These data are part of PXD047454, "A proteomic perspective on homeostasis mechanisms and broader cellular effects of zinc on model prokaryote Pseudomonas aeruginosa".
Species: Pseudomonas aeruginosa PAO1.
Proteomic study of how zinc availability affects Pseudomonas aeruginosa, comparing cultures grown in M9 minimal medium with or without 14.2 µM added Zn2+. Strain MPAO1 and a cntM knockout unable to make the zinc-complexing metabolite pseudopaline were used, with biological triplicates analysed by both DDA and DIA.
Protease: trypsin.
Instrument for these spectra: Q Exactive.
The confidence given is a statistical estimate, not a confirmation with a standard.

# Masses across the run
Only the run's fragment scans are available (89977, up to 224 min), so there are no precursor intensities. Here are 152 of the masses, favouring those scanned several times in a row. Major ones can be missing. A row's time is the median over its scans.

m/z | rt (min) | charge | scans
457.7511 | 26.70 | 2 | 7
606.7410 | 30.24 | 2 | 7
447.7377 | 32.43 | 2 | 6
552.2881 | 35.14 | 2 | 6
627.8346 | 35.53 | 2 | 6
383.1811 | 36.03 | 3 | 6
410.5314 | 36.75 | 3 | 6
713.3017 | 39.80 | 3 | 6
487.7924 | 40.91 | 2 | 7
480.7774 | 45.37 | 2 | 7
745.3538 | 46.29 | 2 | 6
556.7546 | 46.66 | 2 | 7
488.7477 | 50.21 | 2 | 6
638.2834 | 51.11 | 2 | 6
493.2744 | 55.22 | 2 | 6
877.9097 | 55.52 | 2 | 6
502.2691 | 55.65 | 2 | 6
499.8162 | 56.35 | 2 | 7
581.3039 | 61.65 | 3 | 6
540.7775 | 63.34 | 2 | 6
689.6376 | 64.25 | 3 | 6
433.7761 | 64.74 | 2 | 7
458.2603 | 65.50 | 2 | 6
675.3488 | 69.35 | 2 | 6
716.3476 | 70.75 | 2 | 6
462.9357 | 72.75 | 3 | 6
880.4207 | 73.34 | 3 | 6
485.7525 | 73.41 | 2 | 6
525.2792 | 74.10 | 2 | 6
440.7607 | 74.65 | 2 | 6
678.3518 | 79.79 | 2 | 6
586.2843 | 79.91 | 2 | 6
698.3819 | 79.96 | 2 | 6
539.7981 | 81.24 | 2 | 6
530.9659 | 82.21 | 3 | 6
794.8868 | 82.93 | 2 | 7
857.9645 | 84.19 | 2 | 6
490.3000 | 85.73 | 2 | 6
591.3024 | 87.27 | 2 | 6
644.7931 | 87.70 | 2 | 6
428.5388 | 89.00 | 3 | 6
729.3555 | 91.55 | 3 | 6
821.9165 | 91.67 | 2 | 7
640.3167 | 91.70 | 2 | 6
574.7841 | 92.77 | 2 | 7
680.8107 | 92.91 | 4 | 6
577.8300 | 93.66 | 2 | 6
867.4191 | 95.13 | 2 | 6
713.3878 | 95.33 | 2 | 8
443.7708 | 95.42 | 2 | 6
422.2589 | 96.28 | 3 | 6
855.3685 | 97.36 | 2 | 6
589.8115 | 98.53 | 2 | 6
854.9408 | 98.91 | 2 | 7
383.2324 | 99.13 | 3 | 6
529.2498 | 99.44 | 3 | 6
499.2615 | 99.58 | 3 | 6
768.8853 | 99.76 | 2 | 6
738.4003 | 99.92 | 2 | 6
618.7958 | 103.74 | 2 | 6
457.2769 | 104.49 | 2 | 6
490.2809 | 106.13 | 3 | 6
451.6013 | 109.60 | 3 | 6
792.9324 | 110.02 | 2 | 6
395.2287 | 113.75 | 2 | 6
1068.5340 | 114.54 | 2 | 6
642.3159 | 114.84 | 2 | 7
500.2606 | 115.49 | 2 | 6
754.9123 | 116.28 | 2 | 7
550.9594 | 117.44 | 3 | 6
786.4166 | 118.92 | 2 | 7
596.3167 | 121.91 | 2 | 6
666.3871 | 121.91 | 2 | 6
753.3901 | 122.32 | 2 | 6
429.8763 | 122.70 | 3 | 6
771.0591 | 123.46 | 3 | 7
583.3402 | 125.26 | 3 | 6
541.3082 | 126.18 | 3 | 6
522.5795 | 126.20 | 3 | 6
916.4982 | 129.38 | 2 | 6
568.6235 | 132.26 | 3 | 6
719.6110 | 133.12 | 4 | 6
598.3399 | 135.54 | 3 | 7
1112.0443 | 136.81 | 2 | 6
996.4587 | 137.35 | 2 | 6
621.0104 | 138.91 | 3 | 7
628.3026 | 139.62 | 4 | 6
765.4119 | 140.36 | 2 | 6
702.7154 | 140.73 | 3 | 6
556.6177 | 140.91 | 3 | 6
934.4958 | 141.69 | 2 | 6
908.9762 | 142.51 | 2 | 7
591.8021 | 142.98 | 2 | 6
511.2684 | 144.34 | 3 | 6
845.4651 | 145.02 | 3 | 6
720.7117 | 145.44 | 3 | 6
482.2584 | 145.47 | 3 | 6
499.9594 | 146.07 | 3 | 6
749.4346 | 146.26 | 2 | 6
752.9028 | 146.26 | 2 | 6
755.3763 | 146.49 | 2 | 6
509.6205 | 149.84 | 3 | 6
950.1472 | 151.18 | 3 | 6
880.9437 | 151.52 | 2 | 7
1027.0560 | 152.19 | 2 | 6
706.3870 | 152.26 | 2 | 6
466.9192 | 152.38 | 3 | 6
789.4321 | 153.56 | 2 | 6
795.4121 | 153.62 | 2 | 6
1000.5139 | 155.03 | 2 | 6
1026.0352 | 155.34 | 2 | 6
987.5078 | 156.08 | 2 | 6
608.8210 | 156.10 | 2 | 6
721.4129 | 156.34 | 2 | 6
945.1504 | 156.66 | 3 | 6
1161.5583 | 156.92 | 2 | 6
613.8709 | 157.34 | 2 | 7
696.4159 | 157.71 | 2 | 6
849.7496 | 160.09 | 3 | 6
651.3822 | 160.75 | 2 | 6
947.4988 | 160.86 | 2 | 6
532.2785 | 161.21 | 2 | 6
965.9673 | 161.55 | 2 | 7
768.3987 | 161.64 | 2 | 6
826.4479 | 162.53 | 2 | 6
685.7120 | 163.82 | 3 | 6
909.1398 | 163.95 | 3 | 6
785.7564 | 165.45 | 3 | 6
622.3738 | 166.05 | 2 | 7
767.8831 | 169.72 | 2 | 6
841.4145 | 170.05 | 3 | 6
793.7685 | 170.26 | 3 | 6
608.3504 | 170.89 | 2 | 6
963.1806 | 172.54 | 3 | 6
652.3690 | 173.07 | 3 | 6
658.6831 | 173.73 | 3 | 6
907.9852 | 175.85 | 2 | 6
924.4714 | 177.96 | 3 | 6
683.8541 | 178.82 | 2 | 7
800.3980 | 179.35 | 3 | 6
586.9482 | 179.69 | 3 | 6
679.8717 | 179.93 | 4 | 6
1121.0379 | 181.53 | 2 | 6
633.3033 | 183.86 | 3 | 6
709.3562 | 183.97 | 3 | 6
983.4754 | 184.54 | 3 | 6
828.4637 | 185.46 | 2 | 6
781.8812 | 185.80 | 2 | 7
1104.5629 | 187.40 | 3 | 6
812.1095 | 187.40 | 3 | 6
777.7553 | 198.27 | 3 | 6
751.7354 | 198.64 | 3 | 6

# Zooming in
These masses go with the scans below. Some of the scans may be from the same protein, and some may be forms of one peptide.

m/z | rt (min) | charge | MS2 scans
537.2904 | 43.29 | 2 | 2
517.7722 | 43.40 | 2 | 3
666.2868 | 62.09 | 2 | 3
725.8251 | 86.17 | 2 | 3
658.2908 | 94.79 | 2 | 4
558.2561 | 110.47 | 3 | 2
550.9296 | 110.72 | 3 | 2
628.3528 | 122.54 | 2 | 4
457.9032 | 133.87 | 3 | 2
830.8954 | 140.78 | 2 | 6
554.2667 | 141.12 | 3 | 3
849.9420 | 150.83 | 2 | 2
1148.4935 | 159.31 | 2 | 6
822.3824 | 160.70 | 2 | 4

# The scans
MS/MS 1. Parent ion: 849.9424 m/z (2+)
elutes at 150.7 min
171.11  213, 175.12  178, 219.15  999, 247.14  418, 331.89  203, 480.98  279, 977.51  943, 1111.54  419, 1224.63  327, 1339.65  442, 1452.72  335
Proposed sequence: FVLDLNSTTYQIER
Confidence in the match: probable
Interpreted peaks:
- 219.15: a2
- 1339.65: y11
- 1111.54: y9
- 247.14: b2
- 175.12: y1

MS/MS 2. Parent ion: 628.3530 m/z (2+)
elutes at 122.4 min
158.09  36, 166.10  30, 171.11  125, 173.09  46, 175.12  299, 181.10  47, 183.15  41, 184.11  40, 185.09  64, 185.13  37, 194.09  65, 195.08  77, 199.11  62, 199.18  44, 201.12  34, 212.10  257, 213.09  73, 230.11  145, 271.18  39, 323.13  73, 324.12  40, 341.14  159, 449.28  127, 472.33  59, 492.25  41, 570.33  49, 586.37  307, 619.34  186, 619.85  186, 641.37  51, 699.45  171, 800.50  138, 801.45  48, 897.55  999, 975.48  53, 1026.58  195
Proposed sequence: QTEPTINALLR
Confidence in the match: secure
Interpreted peaks:
- 897.55: y8
- 586.37: y5
- 175.12: y1
- 212.10: b2-H2O
- 1026.58: y9
- 619.34: parent-H2O++
- 619.85: parent-H2O++ isotope
- 699.45: y6
- 341.14: b3-H2O
- 230.11: b2
- 800.50: y7
- 449.28: y8++
- 171.11: int(PT-CO)
- 213.09: b2-NH3
- 199.11: int(PT)
- 472.33: y4
- 181.10: int(PT-H2O)
- 271.18: y2-NH3
- 185.13: int(AL)
- 158.09: y1-NH3

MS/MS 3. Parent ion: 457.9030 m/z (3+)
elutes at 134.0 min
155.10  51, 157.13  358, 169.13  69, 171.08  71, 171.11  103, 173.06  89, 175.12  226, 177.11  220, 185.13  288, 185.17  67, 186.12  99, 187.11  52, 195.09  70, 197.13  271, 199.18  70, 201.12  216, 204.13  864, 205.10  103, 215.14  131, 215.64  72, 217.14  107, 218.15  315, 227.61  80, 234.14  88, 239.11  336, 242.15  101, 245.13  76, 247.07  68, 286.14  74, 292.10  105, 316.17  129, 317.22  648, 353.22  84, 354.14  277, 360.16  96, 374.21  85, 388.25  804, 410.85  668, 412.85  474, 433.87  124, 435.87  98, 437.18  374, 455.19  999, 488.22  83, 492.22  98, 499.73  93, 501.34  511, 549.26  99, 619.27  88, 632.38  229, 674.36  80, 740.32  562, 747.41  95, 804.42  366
Proposed sequence: HTDTLGDMLALGK
Confidence in the match: secure
Interpreted peaks:
- 455.19: b4
- 204.13: y2
- 388.25: y4
- 317.22: y3
- 740.32: b7
- 501.34: y5
- 437.18: b4-H2O
- 804.42: y8
- 157.13: int(LA-CO)
- 239.11: b2
- 185.13: int(LA)
- 354.14: b3
- 197.13: int(TL-H2O)
- 632.38: y6
- 215.14: int(TL)
- 316.17: int(MLA)
- 217.14: int(ML-CO)
- 171.11: int(LG)
- 242.15: int(ALG)
- 186.12: y2-H2O
- 360.16: int(DML)
- 747.41: y7
- 173.06: int(GD)
- 245.13: int(ML)
- 286.14: int(LGD)
- 247.07: int(DM)
- 187.11: y2-NH3

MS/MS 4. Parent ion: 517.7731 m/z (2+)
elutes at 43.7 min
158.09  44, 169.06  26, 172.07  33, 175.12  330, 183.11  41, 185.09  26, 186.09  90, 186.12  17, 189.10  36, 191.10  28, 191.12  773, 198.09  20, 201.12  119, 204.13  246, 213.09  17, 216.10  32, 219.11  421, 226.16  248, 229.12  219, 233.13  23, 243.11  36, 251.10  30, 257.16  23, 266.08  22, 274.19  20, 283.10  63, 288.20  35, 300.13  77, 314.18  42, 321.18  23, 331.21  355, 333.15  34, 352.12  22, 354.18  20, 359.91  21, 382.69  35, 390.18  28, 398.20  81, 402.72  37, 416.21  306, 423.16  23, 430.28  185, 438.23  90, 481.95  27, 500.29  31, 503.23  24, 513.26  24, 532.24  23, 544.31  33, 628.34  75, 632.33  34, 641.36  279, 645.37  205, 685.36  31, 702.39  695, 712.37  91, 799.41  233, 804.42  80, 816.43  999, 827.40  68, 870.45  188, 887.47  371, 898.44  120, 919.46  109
Proposed sequence: FANGQSVGVR
Confidence in the match: secure
Interpreted peaks:
- 816.43: y8
- 191.12: a2
- 702.39: y7
- 219.11: b2
- 887.47: y9
- 331.21: y3
- 175.12: y1
- 799.41: y8-NH3
- 645.37: y6
- 870.45: y9-NH3
- 430.28: y4
- 186.09: int(AN)
- 300.13: int(NGQ)
- 628.34: y6-NH3
- 158.09: y1-NH3
- 314.18: y3-NH3
- 243.11: int(ANG)
- 333.15: b3
- 172.07: int(NG)
- 216.10: int(QS)
- 685.36: y7-NH3
- 390.18: b4
- 257.16: y2-NH3
- 198.09: int(QS-H2O)
- 274.19: y2
Looks chimeric with: IDYPKPDGK, charge 2, m/z 516.77; its peaks: y2 204.13, b2 229.12, y4 416.21, y5 544.31, y6 641.36, y7 804.42, y8 919.46

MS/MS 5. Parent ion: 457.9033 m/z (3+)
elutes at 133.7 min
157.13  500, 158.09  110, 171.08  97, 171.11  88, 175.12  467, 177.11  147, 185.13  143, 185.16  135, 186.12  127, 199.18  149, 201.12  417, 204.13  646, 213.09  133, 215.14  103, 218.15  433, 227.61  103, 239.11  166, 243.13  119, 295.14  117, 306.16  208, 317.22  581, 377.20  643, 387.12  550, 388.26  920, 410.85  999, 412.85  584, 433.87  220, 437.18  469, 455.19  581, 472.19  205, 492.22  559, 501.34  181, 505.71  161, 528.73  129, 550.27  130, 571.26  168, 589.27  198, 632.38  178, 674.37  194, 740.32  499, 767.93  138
Same precursor as scan 3 and at about the same time. Shared peaks include that scan's b2, b4, b7, y2, y3, y4, y5 and y6.
Proposed sequence: HTDTLGDMLALGK
Confidence in the match: secure
Interpreted peaks:
- 388.26: y4
- 204.13: y2
- 455.19: b4
- 317.22: y3
- 740.32: b7
- 437.18: b4-H2O
- 501.34: y5
- 632.38: y6
- 239.11: b2
- 186.12: y2-H2O

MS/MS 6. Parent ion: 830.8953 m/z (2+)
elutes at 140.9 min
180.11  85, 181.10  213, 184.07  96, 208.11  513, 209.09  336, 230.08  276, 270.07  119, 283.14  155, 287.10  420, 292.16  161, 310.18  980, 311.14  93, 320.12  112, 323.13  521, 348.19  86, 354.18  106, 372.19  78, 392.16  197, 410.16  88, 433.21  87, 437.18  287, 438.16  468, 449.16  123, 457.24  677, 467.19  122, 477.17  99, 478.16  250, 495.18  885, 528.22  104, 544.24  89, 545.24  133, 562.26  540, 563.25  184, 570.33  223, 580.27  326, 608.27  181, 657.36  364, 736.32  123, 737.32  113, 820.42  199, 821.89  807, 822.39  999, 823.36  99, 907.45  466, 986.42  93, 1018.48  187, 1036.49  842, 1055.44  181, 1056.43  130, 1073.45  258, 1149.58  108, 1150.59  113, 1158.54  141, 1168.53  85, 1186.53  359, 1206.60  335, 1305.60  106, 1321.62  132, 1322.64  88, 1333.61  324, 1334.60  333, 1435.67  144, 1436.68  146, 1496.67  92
Proposed sequence: QPNDGIESYSLFYK
Confidence in the match: secure
Interpreted peaks:
- 822.39: parent-H2O++ isotope
- 310.18: y2
- 495.18: b5-NH3
- 1036.49: y8
- 821.89: parent-H2O++
- 457.24: y3
- 323.13: b3-NH3
- 208.11: b2-H2O
- 438.16: b4-NH3
- 907.45: y7
- 287.10: int(NDG)
- 657.36: y5
- 1186.53: b11-H2O
- 209.09: b2-NH3
- 1206.60: y10
- 1334.60: b12-H2O isotope
- 1333.61: b12-H2O
- 437.18: b4-H2O
- 230.08: int(ND)
- 1073.45: b10-H2O
- 570.33: y4
- 820.42: y6
- 1018.48: y8-H2O
- 608.27: b6-NH3
- 292.16: y2-H2O
- 283.14: int(FY-CO)
- 1436.68: y12 isotope
- 1435.67: y12
- 1321.62: y11
- 736.32: b7-H2O
- 1150.59: y9 isotope
- 1149.58: y9
- 823.36: b8-H2O
- 311.14: int(FY)
- 986.42: b9-H2O
- 1496.67: b13-H2O
- 348.19: int(SLF)

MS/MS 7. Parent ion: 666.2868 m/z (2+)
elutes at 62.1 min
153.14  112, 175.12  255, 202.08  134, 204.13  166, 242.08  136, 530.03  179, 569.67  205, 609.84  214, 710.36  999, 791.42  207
Proposed sequence: SNGSEM[Oxidation]PQFYR
Confidence in the match: probable
Interpreted peaks:
- 710.36: y5
- 175.12: y1
- 242.08: b3-NH3
- 202.08: b2

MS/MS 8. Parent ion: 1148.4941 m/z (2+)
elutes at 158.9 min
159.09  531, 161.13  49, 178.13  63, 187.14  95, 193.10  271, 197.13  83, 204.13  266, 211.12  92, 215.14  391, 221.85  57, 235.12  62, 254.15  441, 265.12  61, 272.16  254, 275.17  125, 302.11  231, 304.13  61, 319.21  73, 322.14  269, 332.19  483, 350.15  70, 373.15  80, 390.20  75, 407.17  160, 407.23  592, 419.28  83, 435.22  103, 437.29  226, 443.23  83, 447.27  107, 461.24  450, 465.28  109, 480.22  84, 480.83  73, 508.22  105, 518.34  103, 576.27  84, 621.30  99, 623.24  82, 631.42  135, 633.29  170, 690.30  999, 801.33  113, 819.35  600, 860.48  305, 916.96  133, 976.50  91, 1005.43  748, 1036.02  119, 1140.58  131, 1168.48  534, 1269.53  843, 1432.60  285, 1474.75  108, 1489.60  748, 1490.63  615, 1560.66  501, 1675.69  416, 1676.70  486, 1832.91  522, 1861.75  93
Proposed sequence: LTGYWDAGYTYWEGGDEGAGK
Confidence in the match: secure
Interpreted peaks:
- 690.30: y8
- 1269.53: y12
- 1005.43: y10
- 819.35: y9
- 407.23: a4
- 159.09: imm W
- 1560.66: y15
- 1676.70: y16 isotope
- 332.19: y4
- 461.24: y5
- 254.15: b3-H2O
- 1675.69: y16
- 215.14: b2
- 1432.60: y13
- 322.14: int(TGY)
- 204.13: y2
- 272.16: b3
- 302.11: int(WD)
- 633.29: y7
- 407.17: int(GYW)
- 275.17: y3
- 801.33: y9-H2O
- 508.22: int(TGYW)
- 435.22: b4
- 621.30: b5
- 187.14: a2
- 1861.75: y17
- 443.23: y5-H2O
- 197.13: b2-H2O
- 350.15: int(YW)
- 265.12: int(YT)
- 304.13: int(TGY-H2O)

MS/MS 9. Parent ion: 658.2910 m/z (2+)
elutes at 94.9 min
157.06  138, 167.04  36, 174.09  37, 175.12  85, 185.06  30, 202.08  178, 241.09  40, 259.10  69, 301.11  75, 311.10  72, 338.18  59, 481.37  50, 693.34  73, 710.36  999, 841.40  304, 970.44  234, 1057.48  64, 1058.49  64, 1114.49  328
Compared with scan 7, the neutral mass is about 15.99 Da lighter. The peaks in common include that scan's b2, y1 and y5.
Proposed sequence: SNGSEMPQFYR
Confidence in the match: secure
Interpreted peaks:
- 710.36: y5
- 1114.49: y9
- 841.40: y6
- 970.44: y7
- 202.08: b2
- 175.12: y1
- 693.34: y5-NH3
- 259.10: b3
- 1058.49: y8 isotope
- 1057.48: y8
- 338.18: y2
- 241.09: b3-H2O
- 174.09: a2
- 185.06: b2-NH3

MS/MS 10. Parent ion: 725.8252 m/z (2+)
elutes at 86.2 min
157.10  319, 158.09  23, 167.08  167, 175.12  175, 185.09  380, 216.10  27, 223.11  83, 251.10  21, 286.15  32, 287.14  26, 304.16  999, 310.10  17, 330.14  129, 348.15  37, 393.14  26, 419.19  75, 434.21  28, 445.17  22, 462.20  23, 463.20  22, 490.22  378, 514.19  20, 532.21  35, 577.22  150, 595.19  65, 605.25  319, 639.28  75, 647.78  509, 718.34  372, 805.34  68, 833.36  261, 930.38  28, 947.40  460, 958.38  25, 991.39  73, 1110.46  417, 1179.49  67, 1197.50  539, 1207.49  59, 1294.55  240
Proposed sequence: GVPSYNDLDADER
Confidence in the match: secure
Interpreted peaks:
- 304.16: y2
- 1197.50: y10
- 647.78: y11++
- 947.40: y8
- 1110.46: y9
- 185.09: int(PS)
- 490.22: y4
- 718.34: y6
- 605.25: y5
- 157.10: b2
- 833.36: y7
- 1294.55: y11
- 175.12: y1
- 167.08: int(PS-H2O)
- 577.22: int(PSYND)
- 330.14: int(PSY-H2O)
- 223.11: int(SY-CO)
- 419.19: y3
- 1179.49: y10-H2O
- 348.15: int(PSY)
- 286.15: y2-H2O
- 930.38: y8-NH3
- 393.14: int(YND)
- 287.14: y2-NH3
- 158.09: y1-NH3
- 462.20: int(PSYN)
- 251.10: int(SY)

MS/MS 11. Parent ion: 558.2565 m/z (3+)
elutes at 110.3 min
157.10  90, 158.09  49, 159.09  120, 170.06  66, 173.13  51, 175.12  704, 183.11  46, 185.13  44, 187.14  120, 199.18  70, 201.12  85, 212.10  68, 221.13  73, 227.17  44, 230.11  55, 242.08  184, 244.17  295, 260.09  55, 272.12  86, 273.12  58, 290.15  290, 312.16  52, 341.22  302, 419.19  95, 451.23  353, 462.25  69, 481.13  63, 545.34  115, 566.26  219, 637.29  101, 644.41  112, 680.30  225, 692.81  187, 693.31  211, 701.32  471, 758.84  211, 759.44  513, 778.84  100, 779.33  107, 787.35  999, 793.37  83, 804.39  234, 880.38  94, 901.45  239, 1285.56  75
Proposed sequence: no confident match

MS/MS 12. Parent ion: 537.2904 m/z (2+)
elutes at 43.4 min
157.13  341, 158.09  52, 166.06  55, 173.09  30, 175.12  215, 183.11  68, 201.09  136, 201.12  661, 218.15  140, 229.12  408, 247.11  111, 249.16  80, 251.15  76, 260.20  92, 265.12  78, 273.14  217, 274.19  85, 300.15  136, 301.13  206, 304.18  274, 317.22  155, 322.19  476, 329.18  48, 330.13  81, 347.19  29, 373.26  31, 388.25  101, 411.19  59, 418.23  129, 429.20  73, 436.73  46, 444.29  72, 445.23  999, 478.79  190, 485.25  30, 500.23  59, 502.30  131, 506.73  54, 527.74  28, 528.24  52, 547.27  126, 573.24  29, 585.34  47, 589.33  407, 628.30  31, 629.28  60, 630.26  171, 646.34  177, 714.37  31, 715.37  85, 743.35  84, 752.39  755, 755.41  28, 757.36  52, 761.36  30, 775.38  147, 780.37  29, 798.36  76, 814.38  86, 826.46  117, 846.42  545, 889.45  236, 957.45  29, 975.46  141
Proposed sequence: AIHYSNAGLK
Confidence in the match: secure
Interpreted peaks:
- 445.23: y8++
- 752.39: y7
- 322.19: b3
- 589.33: y6
- 157.13: a2
- 304.18: b3-H2O
- 889.45: y8
- 273.14: int(HY-CO)
- 301.13: int(HY)
- 317.22: y3
- 502.30: y5
- 388.25: y4
- 260.20: y2
- 814.38: b8
- 251.15: int(IH)
- 757.36: b7
- 485.25: b4
Looks chimeric with: VEAEVEAEAK, charge 2, m/z 537.77; its peaks: y2 218.15, b2 229.12, b3 300.15, y3 347.19, y4 418.23, b4 429.20, y5 547.27, y6 646.34, y7 775.38, y8 846.42, y9 975.46

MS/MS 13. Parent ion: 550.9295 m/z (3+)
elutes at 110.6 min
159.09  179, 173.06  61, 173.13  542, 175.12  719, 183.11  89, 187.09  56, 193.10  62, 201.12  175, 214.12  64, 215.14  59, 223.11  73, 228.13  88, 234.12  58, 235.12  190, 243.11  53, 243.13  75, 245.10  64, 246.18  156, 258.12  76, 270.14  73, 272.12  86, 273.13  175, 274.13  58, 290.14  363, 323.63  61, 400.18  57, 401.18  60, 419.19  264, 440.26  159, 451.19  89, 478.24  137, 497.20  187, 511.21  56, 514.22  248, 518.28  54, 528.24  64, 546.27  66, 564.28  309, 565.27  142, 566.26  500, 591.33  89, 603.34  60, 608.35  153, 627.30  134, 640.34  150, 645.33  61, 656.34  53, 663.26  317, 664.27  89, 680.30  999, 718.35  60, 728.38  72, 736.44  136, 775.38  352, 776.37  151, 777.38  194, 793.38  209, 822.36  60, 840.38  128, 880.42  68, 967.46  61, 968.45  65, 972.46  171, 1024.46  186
Proposed sequence: VGDQNLGSSLNFEDR
Confidence in the match: secure
Interpreted peaks:
- 680.30: y5
- 175.12: y1
- 566.26: y4
- 290.14: y2
- 775.38: y6-H2O
- 419.19: y3
- 514.22: b5
- 793.38: y6
- 497.20: b5-NH3
- 1024.46: y9
- 627.30: b6
- 840.38: b9-H2O
- 228.13: int(NL)
- 272.12: b3
- 880.42: y7
- 173.06: int(GD)
- 967.46: y8
- 401.18: y3-H2O
- 400.18: b4
- 243.11: int(QN)
Looks chimeric with: VTGYGSLDEHLTAMR, charge 3, m/z 550.60; its peaks: b2 201.12, y4 478.24, y5 591.33, y6 728.38, y8 972.46

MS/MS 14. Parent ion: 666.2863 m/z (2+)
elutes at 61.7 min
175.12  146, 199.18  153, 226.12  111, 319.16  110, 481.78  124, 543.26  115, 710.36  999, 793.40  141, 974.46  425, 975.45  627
Proposed sequence: SNGSEM[Oxidation]PQFYR
Confidence in the match: uncertain
Interpreted peaks:
- 710.36: y5
- 175.12: y1
- 793.40: y6-CH4SO

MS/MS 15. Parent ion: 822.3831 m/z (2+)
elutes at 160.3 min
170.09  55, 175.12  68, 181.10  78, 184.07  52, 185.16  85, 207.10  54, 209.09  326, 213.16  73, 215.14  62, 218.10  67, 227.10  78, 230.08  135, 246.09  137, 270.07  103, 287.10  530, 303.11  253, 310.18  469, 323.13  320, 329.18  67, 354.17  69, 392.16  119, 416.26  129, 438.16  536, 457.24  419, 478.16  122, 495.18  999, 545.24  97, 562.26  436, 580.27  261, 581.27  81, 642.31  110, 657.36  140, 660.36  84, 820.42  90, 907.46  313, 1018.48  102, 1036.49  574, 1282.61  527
Against scan 6, the neutral mass is about 17.02 Da lighter. Shared peaks include scan 6's y2, y3, y5, y6, y7 and y8.
Proposed sequence: [Gln->pyro-Glu]-QPNDGIESYSLFYK
Confidence in the match: secure
Interpreted peaks:
- 495.18: b5
- 1036.49: y8
- 438.16: b4
- 287.10: int(NDG)
- 310.18: y2
- 457.24: y3
- 209.09: b2
- 323.13: b3
- 907.46: y7
- 657.36: y5
- 230.08: int(ND)
- 478.16: b5-NH3
- 1018.48: y8-H2O
- 820.42: y6
- 181.10: a2

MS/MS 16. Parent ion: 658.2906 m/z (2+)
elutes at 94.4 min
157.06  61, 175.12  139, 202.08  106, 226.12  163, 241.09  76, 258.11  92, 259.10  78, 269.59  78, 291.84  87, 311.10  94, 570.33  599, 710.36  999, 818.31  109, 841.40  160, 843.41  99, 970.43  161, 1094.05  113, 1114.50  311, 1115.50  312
Same precursor as scan 9. Shared peaks include that scan's b2, b3, y1, y5, y6 and y9.
Proposed sequence: SNGSEMPQFYR
Confidence in the match: secure
Interpreted peaks:
- 710.36: y5
- 1115.50: y9 isotope
- 1114.50: y9
- 226.12: int(PQ)
- 841.40: y6
- 175.12: y1
- 202.08: b2
- 259.10: b3
- 241.09: b3-H2O

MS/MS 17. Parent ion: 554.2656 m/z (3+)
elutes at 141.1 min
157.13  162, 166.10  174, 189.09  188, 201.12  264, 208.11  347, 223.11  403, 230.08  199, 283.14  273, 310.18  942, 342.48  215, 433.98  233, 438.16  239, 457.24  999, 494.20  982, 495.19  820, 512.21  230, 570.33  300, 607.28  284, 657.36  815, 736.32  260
Same neutral mass as scan 6, in a different charge state and at about the same time. The peaks in common include scan 6's y2, y3, y4 and y5.
Proposed sequence: QPNDGIESYSLFYK
Confidence in the match: probable
Interpreted peaks:
- 457.24: y3
- 494.20: b5-H2O
- 310.18: y2
- 495.19: b5-NH3
- 657.36: y5
- 208.11: b2-H2O
- 570.33: y4
- 607.28: b6-H2O
- 201.12: int(SL)
- 736.32: b7-H2O
- 438.16: b4-NH3
- 512.21: b5
- 230.08: int(ND)

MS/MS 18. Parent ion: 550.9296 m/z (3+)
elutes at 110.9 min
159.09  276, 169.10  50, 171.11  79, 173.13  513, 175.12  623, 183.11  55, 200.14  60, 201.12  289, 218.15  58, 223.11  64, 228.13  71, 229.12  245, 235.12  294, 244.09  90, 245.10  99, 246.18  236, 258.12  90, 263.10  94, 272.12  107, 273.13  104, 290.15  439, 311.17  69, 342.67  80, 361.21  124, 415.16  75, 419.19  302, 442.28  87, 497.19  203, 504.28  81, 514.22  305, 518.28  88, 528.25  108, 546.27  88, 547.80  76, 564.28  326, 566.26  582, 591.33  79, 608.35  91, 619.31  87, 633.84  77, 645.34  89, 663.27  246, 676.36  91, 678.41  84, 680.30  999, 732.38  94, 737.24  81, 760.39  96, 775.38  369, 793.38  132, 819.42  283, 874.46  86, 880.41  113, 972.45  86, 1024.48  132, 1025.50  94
Same precursor as scan 13 and at about the same time. Shared peaks include scan 13's b5, y1, y2, y3, y4, y5, y6 and y7.
Proposed sequence: VGDQNLGSSLNFEDR
Confidence in the match: secure
Interpreted peaks:
- 680.30: y5
- 175.12: y1
- 566.26: y4
- 173.13: int(SL-CO)
- 290.15: y2
- 514.22: b5
- 419.19: y3
- 201.12: int(SL)
- 663.27: y5-NH3
- 497.19: b5-NH3
- 793.38: y6
- 880.41: y7
- 272.12: b3
- 244.09: int(DQ)
- 228.13: int(NL)
- 200.14: int(NL-CO)
- 183.11: int(SL-H2O)
Looks chimeric with: LGLSLDETVR, charge 2, m/z 551.81; its peaks: b2 171.11, y4 504.28, y5 619.31, y6 732.38, y7 819.42

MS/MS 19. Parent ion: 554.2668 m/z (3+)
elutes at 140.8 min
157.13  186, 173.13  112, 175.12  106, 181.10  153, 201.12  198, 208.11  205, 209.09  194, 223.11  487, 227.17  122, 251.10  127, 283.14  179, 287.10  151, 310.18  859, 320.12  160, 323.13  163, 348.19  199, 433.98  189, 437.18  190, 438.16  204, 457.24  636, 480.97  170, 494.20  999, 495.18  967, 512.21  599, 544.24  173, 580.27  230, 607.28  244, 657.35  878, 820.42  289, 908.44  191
Same neutral mass as scan 6, at another charge and at about the same time. The peaks in common include scan 6's y2, y3, y5 and y6.
Proposed sequence: QPNDGIESYSLFYK
Confidence in the match: probable
Interpreted peaks:
- 494.20: b5-H2O
- 495.18: b5-NH3
- 657.35: y5
- 310.18: y2
- 457.24: y3
- 512.21: b5
- 223.11: int(SY-CO)
- 820.42: y6
- 607.28: b6-H2O
- 208.11: b2-H2O
- 438.16: b4-NH3
- 348.19: int(SLF)
- 201.12: int(SL)
- 209.09: b2-NH3
- 437.18: b4-H2O
- 323.13: b3-NH3
- 287.10: int(NDG)
- 251.10: int(SY)
- 173.13: int(SL-CO)

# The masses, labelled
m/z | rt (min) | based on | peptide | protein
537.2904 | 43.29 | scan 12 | AIHYSNAGLK | pagL
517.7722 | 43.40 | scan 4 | FANGQSVGVR | pagL
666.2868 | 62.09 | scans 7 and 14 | SNGSEM[Oxidation]PQFYR | Phosphate transporter (Q9HWA8)
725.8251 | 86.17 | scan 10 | GVPSYNDLDADER | Phosphate transporter (Q9HWA8)
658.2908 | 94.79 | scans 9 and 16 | SNGSEMPQFYR | Phosphate transporter (Q9HWA8)
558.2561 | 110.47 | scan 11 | unknown | -
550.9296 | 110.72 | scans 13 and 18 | VGDQNLGSSLNFEDR | pagL
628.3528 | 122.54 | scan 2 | QTEPTINALLR | Phosphate transporter (Q9HWA8)
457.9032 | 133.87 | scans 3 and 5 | HTDTLGDMLALGK | Phosphate transporter (Q9HWA8)
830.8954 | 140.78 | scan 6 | QPNDGIESYSLFYK | pagL
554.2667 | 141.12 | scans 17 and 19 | QPNDGIESYSLFYK | pagL
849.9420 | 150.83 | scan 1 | FVLDLNSTTYQIER | Phosphate transporter (Q9HWA8)
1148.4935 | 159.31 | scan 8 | LTGYWDAGYTYWEGGDEGAGK | pagL
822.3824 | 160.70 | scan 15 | [Gln->pyro-Glu]-QPNDGIESYSLFYK | pagL

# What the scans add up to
- Scans 1, 2, 3, 5, 7, 9, 10 and 16: 5 peptides of Phosphate transporter (PA4292, Q9HWA8). These scans cover residues 245-258, 273-296, 301-311 and 315-327 of its 489 residues. Scan 14 may belong here too.
- Scans 4, 6, 8, 12, 13, 15, 17, 18 and 19: 5 peptides of Lipid A deacylase PagL (pagL, Q9HVD1). These scans cover residues 60-80, 116-130 and 137-170 of its 173 residues.